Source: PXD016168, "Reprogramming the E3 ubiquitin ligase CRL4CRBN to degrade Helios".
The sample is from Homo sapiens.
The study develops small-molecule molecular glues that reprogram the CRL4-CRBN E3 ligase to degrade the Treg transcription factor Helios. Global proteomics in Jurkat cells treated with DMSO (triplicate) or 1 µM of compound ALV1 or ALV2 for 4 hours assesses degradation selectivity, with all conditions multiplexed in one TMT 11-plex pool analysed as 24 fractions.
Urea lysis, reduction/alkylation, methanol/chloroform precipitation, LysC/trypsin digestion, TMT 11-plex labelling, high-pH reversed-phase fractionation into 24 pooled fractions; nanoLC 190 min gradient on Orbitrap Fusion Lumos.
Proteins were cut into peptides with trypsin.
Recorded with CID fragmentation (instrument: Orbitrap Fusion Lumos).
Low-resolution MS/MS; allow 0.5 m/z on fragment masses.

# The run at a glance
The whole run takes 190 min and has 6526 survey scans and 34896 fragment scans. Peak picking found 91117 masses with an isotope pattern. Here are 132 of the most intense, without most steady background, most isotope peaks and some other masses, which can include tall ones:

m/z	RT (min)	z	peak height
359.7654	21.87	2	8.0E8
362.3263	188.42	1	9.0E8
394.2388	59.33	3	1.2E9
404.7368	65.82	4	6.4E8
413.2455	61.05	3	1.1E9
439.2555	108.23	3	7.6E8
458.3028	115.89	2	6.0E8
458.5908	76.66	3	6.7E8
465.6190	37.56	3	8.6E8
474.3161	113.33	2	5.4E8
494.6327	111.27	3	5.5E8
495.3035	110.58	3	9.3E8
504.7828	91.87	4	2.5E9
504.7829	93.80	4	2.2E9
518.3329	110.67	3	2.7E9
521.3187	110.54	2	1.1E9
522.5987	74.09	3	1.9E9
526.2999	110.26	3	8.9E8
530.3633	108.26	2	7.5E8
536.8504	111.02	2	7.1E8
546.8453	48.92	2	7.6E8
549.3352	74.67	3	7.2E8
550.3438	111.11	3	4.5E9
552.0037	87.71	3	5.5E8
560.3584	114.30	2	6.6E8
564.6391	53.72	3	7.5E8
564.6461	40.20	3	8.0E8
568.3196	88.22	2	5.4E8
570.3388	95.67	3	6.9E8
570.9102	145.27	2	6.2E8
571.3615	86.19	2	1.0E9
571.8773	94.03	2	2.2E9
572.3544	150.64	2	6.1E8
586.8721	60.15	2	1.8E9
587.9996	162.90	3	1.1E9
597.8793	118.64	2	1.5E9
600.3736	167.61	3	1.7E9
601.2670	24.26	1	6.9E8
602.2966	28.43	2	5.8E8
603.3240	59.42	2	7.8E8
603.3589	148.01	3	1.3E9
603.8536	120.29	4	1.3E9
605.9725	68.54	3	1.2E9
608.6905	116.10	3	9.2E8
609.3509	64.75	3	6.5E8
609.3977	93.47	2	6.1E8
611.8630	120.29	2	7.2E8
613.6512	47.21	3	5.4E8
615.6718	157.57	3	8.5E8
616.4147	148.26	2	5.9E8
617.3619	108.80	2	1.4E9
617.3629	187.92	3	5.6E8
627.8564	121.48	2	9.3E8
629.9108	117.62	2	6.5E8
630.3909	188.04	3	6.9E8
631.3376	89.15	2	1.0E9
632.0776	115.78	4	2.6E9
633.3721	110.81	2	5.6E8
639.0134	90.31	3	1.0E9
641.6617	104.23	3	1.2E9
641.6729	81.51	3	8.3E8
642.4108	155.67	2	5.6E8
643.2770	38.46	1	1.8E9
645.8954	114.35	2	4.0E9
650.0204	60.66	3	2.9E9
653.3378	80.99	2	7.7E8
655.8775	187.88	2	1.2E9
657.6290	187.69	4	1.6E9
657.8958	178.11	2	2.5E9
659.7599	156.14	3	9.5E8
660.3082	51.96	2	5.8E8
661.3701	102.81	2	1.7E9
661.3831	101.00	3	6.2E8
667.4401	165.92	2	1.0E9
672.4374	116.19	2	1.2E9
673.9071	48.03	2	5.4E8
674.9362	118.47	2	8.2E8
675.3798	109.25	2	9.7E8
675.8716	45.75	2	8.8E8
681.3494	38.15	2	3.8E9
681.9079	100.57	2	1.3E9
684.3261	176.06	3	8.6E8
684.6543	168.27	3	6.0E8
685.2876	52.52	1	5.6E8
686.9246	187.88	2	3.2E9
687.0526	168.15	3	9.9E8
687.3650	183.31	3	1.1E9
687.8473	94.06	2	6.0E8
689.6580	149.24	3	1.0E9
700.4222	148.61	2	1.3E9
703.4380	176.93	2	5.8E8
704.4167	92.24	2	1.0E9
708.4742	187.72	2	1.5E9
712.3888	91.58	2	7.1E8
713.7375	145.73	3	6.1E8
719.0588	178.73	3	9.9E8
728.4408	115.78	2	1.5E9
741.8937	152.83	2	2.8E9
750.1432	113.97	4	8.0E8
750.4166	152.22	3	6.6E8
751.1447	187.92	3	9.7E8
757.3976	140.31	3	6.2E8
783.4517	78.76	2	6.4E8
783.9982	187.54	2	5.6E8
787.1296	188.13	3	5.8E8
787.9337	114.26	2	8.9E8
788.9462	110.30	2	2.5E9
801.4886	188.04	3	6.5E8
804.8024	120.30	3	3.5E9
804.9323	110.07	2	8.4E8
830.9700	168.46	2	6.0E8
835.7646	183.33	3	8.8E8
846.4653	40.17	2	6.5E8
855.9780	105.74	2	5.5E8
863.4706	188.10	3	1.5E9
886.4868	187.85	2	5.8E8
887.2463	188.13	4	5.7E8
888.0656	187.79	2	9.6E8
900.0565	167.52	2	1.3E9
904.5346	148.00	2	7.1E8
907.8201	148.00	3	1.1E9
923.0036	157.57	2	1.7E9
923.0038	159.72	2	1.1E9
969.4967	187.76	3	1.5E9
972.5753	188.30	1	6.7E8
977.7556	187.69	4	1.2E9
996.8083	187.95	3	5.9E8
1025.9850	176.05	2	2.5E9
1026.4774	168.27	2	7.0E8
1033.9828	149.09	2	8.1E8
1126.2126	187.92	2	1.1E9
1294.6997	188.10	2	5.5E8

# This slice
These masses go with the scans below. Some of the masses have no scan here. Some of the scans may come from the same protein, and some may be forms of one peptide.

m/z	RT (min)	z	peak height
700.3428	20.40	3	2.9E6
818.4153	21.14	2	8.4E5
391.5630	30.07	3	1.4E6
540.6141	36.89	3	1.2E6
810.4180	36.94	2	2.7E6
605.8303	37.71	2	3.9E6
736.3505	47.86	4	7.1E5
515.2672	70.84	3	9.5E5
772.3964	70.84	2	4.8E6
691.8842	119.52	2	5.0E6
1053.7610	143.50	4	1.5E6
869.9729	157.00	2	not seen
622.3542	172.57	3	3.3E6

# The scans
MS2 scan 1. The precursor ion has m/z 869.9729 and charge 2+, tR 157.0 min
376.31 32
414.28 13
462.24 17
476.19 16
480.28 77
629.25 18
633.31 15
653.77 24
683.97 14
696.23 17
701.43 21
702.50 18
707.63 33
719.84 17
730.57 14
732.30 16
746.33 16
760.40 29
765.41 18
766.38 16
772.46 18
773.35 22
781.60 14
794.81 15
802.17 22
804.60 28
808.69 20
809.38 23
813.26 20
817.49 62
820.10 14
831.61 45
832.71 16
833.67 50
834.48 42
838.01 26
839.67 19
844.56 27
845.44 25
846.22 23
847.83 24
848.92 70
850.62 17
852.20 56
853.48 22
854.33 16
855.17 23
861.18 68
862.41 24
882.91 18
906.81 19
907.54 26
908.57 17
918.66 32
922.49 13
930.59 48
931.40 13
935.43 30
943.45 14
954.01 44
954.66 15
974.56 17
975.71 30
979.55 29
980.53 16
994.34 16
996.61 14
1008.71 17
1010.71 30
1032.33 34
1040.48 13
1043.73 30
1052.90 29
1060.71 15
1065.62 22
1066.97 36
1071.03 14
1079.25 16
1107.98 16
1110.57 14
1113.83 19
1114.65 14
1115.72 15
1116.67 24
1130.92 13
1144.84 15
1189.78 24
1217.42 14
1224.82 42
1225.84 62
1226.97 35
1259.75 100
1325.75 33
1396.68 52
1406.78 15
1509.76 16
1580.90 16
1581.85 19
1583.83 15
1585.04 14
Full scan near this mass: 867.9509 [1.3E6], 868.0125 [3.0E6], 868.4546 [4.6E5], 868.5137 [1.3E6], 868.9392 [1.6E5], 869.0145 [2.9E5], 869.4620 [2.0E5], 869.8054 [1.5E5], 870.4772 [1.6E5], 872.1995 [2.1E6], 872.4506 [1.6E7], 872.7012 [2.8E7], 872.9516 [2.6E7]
Putative IDs:
1. (+229.16)-LATNMAVITDFSAR | firm
Protein: Vacuolar protein sorting-associated protein 51 homolog (VPS51, Q9UID3)
Fragment annotation: b2 414.28 | y4 480.28 | b5 760.40 | y7 809.38 | b6 831.61 | b6 iso1 832.71 | p-H2O++ 861.18 | y8 908.57 | b7 930.59 | b7 iso1 931.40 | y9 979.55 | y9 iso1 980.53 | b8 1043.73 | y10 1110.57 | b9 1144.84 | y11 1224.82 | b10 1259.75 | y12 1325.75 | y13 1396.68 | b11 1406.78

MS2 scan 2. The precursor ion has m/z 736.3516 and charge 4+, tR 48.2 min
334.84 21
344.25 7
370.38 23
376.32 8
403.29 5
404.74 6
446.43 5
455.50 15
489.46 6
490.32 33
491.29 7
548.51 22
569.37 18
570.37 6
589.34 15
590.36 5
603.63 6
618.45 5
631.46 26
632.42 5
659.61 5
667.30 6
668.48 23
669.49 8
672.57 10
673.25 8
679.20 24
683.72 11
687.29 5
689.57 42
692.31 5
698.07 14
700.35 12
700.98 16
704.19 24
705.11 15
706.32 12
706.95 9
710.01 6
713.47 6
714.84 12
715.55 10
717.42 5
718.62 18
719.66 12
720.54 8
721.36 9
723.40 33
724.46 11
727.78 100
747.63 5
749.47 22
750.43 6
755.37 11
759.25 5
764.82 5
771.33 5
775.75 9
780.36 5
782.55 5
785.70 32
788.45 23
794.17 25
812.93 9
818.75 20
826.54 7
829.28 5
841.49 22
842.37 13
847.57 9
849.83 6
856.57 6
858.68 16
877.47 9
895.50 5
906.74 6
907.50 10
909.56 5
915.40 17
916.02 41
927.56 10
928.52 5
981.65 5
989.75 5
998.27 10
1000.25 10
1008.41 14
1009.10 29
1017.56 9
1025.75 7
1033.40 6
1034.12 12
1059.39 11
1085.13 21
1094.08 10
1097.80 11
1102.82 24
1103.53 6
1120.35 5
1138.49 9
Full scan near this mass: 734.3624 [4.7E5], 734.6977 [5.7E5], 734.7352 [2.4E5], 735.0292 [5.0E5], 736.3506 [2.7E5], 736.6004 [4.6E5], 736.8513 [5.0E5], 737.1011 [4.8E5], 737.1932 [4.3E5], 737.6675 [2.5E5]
Putative IDs:
1. (+229.16)-NPQVASTWNEVNSHSNAQC(+57.02)VSNNR | firm
Protein: Pericentriolar material 1 protein (PCM1, Q15154)
Fragment annotation: b1 344.25 | y3 403.29 | y4 490.32 | y4 iso1 491.29 | b3 569.37 | b3 iso1 570.37 | y5 589.34 | y5 iso1 590.36 | b4 668.48 | b4 iso1 669.49 | y6 749.47 | y6 iso1 750.43 | b12++ 785.70 | y14++ 794.17 | b6 826.54 | y15++ 858.68 | y7 877.47 | b7-H2O 909.56 | y16++ 915.40 | b7 927.56 | b7 iso1 928.52 | b16++ 998.27 | y17++ 1008.41 | y18++ 1059.39 | b18++ 1097.80 | y19++ 1102.82

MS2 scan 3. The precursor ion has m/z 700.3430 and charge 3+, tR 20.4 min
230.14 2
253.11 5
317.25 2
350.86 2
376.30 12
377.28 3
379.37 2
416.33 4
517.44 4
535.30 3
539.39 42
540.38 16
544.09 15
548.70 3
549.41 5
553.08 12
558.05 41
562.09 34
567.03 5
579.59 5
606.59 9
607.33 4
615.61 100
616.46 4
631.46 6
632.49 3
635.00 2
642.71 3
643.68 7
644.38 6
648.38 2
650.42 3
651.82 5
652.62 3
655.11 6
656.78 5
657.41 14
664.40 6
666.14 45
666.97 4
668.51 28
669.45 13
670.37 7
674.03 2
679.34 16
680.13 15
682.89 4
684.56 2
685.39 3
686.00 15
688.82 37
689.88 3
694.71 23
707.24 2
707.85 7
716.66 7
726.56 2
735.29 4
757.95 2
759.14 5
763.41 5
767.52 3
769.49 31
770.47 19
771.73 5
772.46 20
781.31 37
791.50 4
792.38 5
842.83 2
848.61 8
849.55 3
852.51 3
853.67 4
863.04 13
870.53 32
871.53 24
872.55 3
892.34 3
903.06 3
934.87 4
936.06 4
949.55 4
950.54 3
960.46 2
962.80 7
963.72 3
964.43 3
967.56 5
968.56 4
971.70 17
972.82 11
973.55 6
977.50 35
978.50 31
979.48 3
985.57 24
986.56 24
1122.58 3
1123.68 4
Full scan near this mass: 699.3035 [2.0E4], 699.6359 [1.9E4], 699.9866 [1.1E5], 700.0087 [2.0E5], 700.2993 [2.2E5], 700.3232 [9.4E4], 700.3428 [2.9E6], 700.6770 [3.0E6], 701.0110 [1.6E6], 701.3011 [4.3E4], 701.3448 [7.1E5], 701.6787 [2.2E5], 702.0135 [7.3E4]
Putative IDs:
1. (+229.16)-SVTNC(+57.02)GEHDTTEYK(+229.16) | firm
Protein: Tyrosine-protein phosphatase non-receptor type 6 (PTPN6, P29350)
Fragment annotation: b1 317.25 | y1 376.30 | y1 iso1 377.28 | b2 416.33 | b3 517.44 | y2 539.39 | y2 iso1 540.38 | b8++ 558.05 | y7++ or y12+++ 562.09 | b9-H2O++ 606.59 | b9++ 615.61 | b4 631.46 | y3-H2O 650.42 | b10++ 666.14 | y3 668.51 | y3 iso1 669.45 | p-H2O+++ 694.71 | y4 769.49 | y4 iso1 770.47 | b12++ 781.31 | b5 791.50 | b6 848.61 | b6 iso1 849.55 | y5-H2O 852.51 | y5 870.53 | y6-H2O 967.56 | b7 977.50 | y6 985.57 | y7 1122.58

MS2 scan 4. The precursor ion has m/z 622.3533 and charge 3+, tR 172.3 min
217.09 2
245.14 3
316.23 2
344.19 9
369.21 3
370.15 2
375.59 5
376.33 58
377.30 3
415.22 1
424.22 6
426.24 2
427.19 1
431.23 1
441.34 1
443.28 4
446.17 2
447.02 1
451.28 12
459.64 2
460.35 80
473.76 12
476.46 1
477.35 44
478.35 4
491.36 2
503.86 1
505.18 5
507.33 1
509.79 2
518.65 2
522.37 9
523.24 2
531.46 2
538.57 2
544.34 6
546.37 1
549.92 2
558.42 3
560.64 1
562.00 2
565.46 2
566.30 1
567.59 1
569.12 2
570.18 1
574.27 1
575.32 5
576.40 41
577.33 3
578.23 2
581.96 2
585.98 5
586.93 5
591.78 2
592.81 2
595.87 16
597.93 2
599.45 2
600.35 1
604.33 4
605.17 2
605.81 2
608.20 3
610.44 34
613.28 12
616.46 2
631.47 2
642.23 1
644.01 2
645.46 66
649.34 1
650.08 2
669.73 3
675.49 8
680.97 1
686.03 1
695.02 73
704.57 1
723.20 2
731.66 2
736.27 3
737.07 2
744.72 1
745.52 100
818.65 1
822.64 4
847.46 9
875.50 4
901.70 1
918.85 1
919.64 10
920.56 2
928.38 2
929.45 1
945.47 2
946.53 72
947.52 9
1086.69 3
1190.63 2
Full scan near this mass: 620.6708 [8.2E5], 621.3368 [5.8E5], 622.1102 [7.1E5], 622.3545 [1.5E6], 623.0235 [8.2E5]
Putative IDs:
1. (+229.16)-DFPEEVPFVVTK(+229.16) | firm
Protein: GEM-interacting protein (GMIP, Q9P107)
Fragment annotation: y1 376.33 | y1 iso1 377.30 | y6-H2O++ 451.28 | y6++ 460.35 | b6++ 473.76 | y2 477.35 | y2 iso1 478.35 | y7++ 509.79 | b7++ 522.37 | y3-H2O 558.42 | y8-H2O++ 565.46 | y3 576.40 | y3 iso1 577.33 | b8++ 595.87 | b9++ 645.46 | y4 675.49 | b10++ 695.02 | b11++ 745.52 | y5 822.64 | b5 847.46 | y6 919.64 | y6 iso1 920.56 | b6 946.53 | b6 iso1 947.52 | b8 1190.63

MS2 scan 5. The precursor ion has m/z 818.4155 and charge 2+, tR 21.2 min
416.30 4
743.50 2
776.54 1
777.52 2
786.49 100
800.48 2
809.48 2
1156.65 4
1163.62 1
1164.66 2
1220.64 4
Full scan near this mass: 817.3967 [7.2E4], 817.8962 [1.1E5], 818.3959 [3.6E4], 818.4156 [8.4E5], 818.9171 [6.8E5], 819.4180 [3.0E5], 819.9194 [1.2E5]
Putative IDs:
1. (+229.16)-GEPAM(+15.99)ESSQIVSR | tentative
Protein: Pericentriolar material 1 protein (PCM1, Q15154), if the peptide is right
Fragment annotation: b2 416.30 | y11 1220.64

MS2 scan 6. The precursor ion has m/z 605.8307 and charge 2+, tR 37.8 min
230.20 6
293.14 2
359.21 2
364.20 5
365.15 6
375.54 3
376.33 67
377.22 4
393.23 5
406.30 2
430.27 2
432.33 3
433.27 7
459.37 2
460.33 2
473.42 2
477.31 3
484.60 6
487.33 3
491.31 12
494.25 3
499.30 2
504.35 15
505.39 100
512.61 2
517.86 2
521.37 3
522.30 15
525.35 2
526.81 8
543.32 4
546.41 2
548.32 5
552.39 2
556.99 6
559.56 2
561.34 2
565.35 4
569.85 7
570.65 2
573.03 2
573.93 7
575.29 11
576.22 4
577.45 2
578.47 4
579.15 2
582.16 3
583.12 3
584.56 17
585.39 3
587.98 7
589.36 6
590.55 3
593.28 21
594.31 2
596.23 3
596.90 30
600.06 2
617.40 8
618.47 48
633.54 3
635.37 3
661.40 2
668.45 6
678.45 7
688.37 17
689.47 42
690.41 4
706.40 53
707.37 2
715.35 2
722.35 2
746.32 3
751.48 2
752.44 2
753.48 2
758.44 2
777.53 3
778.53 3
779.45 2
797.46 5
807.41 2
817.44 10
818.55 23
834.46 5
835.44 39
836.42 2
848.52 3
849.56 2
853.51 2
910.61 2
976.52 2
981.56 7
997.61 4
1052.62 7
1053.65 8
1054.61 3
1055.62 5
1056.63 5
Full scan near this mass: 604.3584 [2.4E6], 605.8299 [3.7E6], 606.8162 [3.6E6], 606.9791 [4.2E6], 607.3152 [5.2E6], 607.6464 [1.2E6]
Putative IDs:
1. ASAYEALEK(+229.16) | firm
Protein: Mitochondrial import receptor subunit TOM34 (TOMM34, Q15785)
Fragment annotation: b3 230.20 | y1 376.33 | y1 iso1 377.22 | b4 393.23 | y2-H2O 487.33 | y6++ 491.31 | b5-H2O 504.35 | y2 505.39 | b5 522.30 | y7++ 526.81 | a6 565.35 | b6-H2O 575.29 | b6-H2O iso1 576.22 | b6 593.28 | b6 iso1 594.31 | p-H2O++ 596.90 | y3 618.47 | b7-H2O 688.37 | y4 689.47 | y4 iso1 690.41 | b7 706.40 | b7 iso1 707.37 | b8-H2O 817.44 | y5 818.55 | b8 835.44 | b8 iso1 836.42 | y6 981.56 | y7 1052.62

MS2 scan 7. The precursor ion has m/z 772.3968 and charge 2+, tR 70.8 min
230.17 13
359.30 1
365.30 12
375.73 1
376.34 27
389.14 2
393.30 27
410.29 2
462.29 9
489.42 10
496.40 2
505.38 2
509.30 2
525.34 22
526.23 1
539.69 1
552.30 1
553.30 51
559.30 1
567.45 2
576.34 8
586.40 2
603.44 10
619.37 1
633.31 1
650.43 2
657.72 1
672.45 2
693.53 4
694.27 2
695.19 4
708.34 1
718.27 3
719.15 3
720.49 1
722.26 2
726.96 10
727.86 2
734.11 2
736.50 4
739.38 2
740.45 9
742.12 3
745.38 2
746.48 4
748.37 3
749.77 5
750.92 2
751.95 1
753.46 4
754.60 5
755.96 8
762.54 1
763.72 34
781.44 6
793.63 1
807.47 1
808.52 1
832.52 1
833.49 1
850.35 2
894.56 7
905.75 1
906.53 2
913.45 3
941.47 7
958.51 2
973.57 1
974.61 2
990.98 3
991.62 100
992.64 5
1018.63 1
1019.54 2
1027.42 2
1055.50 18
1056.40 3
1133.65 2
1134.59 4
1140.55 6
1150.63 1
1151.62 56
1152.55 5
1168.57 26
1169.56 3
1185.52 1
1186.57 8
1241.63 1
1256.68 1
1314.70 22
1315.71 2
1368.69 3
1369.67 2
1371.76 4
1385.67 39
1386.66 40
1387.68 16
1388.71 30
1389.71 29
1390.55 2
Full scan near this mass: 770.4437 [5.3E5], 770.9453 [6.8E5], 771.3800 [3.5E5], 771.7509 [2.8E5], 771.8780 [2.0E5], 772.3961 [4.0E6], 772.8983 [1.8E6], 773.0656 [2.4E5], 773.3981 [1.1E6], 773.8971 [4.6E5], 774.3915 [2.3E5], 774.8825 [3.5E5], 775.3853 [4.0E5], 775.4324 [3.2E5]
Putative IDs:
1. (+229.16)-YC(+57.02)PMC(+57.02)NIK(+229.16) | firm
Protein: Polycomb group RING finger protein 1 (PCGF1, Q9BSM1)
Fragment annotation: a1 365.30 | y1 376.34 | b1 393.30 | y2 489.42 | a2 525.34 | b2 553.30 | y7++ 576.34 | y3-NH3 586.40 | y3 603.44 | y4-NH3 746.48 | a4 753.46 | p-H2O++ 763.72 | b4 781.44 | y5 894.56 | a5 913.45 | b5 941.47 | y6 991.62 | y6 iso1 992.64 | b6 1055.50 | b6 iso1 1056.40 | y7-NH3 1134.59 | a7 1140.55 | y7 1151.62 | y7 iso1 1152.55 | b7 1168.57 | b7 iso1 1169.56

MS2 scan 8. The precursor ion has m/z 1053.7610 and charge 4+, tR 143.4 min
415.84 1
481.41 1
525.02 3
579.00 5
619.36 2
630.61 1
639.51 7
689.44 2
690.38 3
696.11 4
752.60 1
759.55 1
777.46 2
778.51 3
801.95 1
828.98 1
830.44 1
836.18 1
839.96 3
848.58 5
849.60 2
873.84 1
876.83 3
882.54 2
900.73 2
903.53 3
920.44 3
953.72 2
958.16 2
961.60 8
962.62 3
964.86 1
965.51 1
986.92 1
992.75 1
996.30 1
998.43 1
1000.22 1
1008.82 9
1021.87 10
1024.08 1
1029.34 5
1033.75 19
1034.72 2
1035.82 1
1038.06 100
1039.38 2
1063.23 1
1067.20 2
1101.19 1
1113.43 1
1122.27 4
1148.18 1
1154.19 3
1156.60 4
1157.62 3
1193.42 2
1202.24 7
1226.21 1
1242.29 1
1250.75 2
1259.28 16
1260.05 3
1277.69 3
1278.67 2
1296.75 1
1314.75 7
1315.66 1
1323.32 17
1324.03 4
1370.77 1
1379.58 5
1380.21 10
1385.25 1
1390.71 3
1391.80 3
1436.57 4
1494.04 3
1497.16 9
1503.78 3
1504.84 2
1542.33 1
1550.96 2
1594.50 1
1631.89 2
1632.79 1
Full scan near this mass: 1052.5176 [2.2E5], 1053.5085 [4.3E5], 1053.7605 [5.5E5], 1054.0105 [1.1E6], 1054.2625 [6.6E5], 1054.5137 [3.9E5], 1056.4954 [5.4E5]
Putative IDs:
1. (+229.16)-ELFASALSNDLLQNC(+57.02)QVSEEDGRGEPAM(+15.99)ESSQIVSR | good
Protein: Pericentriolar material 1 protein (PCM1, Q15154)
Fragment annotation: b4 690.38 | b5 777.46 | b6 848.58 | b6 iso1 849.60 | b7 961.60 | b7 iso1 962.62 | y21++ 1154.19 | b10 1277.69 | b10 iso1 1278.67 | b11 1390.71 | b11 iso1 1391.80 | b25++ 1497.16 | b12 1503.78 | b12 iso1 1504.84

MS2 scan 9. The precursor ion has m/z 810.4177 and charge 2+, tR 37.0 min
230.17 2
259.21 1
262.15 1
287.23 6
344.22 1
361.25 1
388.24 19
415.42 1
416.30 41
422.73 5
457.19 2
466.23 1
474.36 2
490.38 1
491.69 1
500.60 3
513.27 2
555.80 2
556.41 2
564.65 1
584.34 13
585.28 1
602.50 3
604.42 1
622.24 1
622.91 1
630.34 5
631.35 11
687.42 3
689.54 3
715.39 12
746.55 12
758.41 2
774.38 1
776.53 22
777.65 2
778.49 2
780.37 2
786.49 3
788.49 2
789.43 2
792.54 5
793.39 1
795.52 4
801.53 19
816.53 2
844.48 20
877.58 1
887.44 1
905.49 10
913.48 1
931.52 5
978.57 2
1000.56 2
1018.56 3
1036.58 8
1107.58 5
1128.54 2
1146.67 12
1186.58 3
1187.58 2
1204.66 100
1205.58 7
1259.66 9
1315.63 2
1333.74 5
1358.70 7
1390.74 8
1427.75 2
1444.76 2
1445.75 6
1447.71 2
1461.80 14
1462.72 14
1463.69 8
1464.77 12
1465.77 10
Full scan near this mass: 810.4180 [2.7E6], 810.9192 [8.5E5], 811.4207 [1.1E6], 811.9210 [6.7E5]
Putative IDs:
1. (+229.16)-GEPAMESSQIVSR | firm
Protein: Pericentriolar material 1 protein (PCM1, Q15154)
Fragment annotation: y2 262.15 | b1 287.23 | y3 361.25 | a2 388.24 | b2 416.30 | y4 474.36 | b3 513.27 | a4 556.41 | b4 584.34 | b4 iso1 585.28 | y5 602.50 | a5 687.42 | y6 689.54 | b5 715.39 | y7 776.53 | y7 iso1 777.65 | p-H2O++ 801.53 | a6 816.53 | b6 844.48 | y8 905.49 | b7 931.52 | y9 1036.58 | y10 1107.58 | b9-H2O 1128.54 | b9 1146.67 | y11-H2O 1186.58 | y11 1204.66 | y11 iso1 1205.58 | b10 1259.66 | y12 1333.74 | b11 1358.70 | b12 1445.75

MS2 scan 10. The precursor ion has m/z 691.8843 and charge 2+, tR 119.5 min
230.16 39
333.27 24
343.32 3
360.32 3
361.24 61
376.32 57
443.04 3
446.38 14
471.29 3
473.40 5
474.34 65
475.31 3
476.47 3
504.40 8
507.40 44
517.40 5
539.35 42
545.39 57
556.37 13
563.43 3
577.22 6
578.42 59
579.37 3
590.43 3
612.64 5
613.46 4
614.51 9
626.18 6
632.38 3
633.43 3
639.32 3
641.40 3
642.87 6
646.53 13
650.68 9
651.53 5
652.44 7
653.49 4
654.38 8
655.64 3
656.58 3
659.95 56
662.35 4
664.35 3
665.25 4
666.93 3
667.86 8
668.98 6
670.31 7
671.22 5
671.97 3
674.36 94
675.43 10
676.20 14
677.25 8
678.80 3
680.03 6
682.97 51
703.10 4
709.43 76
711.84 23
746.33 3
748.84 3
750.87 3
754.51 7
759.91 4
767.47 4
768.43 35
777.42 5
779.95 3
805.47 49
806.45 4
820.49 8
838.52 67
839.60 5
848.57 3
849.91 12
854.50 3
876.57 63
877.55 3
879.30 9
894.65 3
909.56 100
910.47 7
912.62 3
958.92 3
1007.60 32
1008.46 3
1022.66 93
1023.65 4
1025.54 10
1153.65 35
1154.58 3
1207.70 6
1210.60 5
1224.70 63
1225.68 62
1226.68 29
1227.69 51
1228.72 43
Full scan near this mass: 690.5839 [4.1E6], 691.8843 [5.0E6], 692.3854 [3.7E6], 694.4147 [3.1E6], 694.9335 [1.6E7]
Putative IDs:
1. (+229.16)-MLAEMAMK(+229.16) | firm
Protein: Medium-chain specific acyl-CoA dehydrogenase, mitochondrial (ACADM, P11310)
Fragment annotation: a1 333.27 | b1 361.24 | y1 376.32 | a2 446.38 | b2 474.34 | b2 iso1 475.31 | y2 507.40 | a3 517.40 | b3 545.39 | y3 578.42 | y3 iso1 579.37 | a4 646.53 | b4 674.36 | b4 iso1 675.43 | p-H2O++ 682.97 | y4 709.43 | b5 805.47 | b5 iso1 806.45 | y5-H2O 820.49 | y5 838.52 | y5 iso1 839.60 | b6 876.57 | b6 iso1 877.55 | y6 909.56 | y6 iso1 910.47 | b7 1007.60 | b7 iso1 1008.46 | y7 1022.66 | y7 iso1 1023.65

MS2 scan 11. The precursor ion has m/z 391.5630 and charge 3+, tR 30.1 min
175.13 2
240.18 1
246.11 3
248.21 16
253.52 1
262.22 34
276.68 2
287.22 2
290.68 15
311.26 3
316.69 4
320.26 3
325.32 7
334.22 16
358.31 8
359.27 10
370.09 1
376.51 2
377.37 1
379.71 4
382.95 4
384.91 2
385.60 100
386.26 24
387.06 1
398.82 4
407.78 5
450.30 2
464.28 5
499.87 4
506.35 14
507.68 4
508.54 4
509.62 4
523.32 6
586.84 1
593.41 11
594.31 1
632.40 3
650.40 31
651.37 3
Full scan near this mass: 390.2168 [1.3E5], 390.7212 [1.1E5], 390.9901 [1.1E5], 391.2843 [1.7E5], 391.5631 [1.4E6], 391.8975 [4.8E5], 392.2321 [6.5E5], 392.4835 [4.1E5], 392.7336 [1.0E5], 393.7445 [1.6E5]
Putative IDs:
1. (+229.16)-GVHGSFLAR | firm
Protein: Tyrosine-protein phosphatase non-receptor type 6 (PTPN6, P29350)
Fragment annotation: y1 175.13 | y2 246.11 | b3++ 262.22 | b1 287.22 | b4++ 290.68 | b5++ 334.22 | a2 358.31 | y3 359.27 | p-H2O+++ 385.60 | b2 386.26 | b2 iso1 387.06 | b6++ 407.78 | b7++ 464.28 | b8++ 499.87 | y4 506.35 | b3 523.32 | y5 593.41 | y5 iso1 594.31 | y6-H2O 632.40 | y6 650.40 | y6 iso1 651.37

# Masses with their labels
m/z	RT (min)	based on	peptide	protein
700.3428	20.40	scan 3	(+229.16)-SVTNC(+57.02)GEHDTTEYK(+229.16)	PTPN6
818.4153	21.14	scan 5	(+229.16)-GEPAM(+15.99)ESSQIVSR (uncertain)	PCM1, if the peptide is right
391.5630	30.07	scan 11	(+229.16)-GVHGSFLAR	PTPN6
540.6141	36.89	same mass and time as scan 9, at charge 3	(+229.16)-GEPAMESSQIVSR	PCM1
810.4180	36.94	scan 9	(+229.16)-GEPAMESSQIVSR	PCM1
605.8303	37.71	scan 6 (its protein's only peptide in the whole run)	ASAYEALEK(+229.16)	TOMM34 (rests on one peptide)
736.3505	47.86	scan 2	(+229.16)-NPQVASTWNEVNSHSNAQC(+57.02)VSNNR	PCM1
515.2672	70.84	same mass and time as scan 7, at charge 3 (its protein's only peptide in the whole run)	(+229.16)-YC(+57.02)PMC(+57.02)NIK(+229.16)	PCGF1 (rests on one peptide)
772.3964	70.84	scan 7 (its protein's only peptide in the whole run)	(+229.16)-YC(+57.02)PMC(+57.02)NIK(+229.16)	PCGF1 (rests on one peptide)
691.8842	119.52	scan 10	(+229.16)-MLAEMAMK(+229.16)	ACADM
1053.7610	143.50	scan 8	(+229.16)-ELFASALSNDLLQNC(+57.02)QVSEEDGRGEPAM(+15.99)ESSQIVSR	PCM1
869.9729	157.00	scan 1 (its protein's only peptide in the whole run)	(+229.16)-LATNMAVITDFSAR	VPS51 (rests on one peptide)
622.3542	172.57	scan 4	(+229.16)-DFPEEVPFVVTK(+229.16)	GMIP

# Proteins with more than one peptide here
- Scans 2, 8 and 9: 3 peptides of Pericentriolar material 1 protein (PCM1, Q15154). These scans cover residues 173-208 and 550-573 of its 2024 residues. Scan 5 may belong here too.
- Scans 3 and 11: 2 peptides of Tyrosine-protein phosphatase non-receptor type 6 (PTPN6, P29350). These scans cover residues 22-30 and 378-391 of its 595 residues.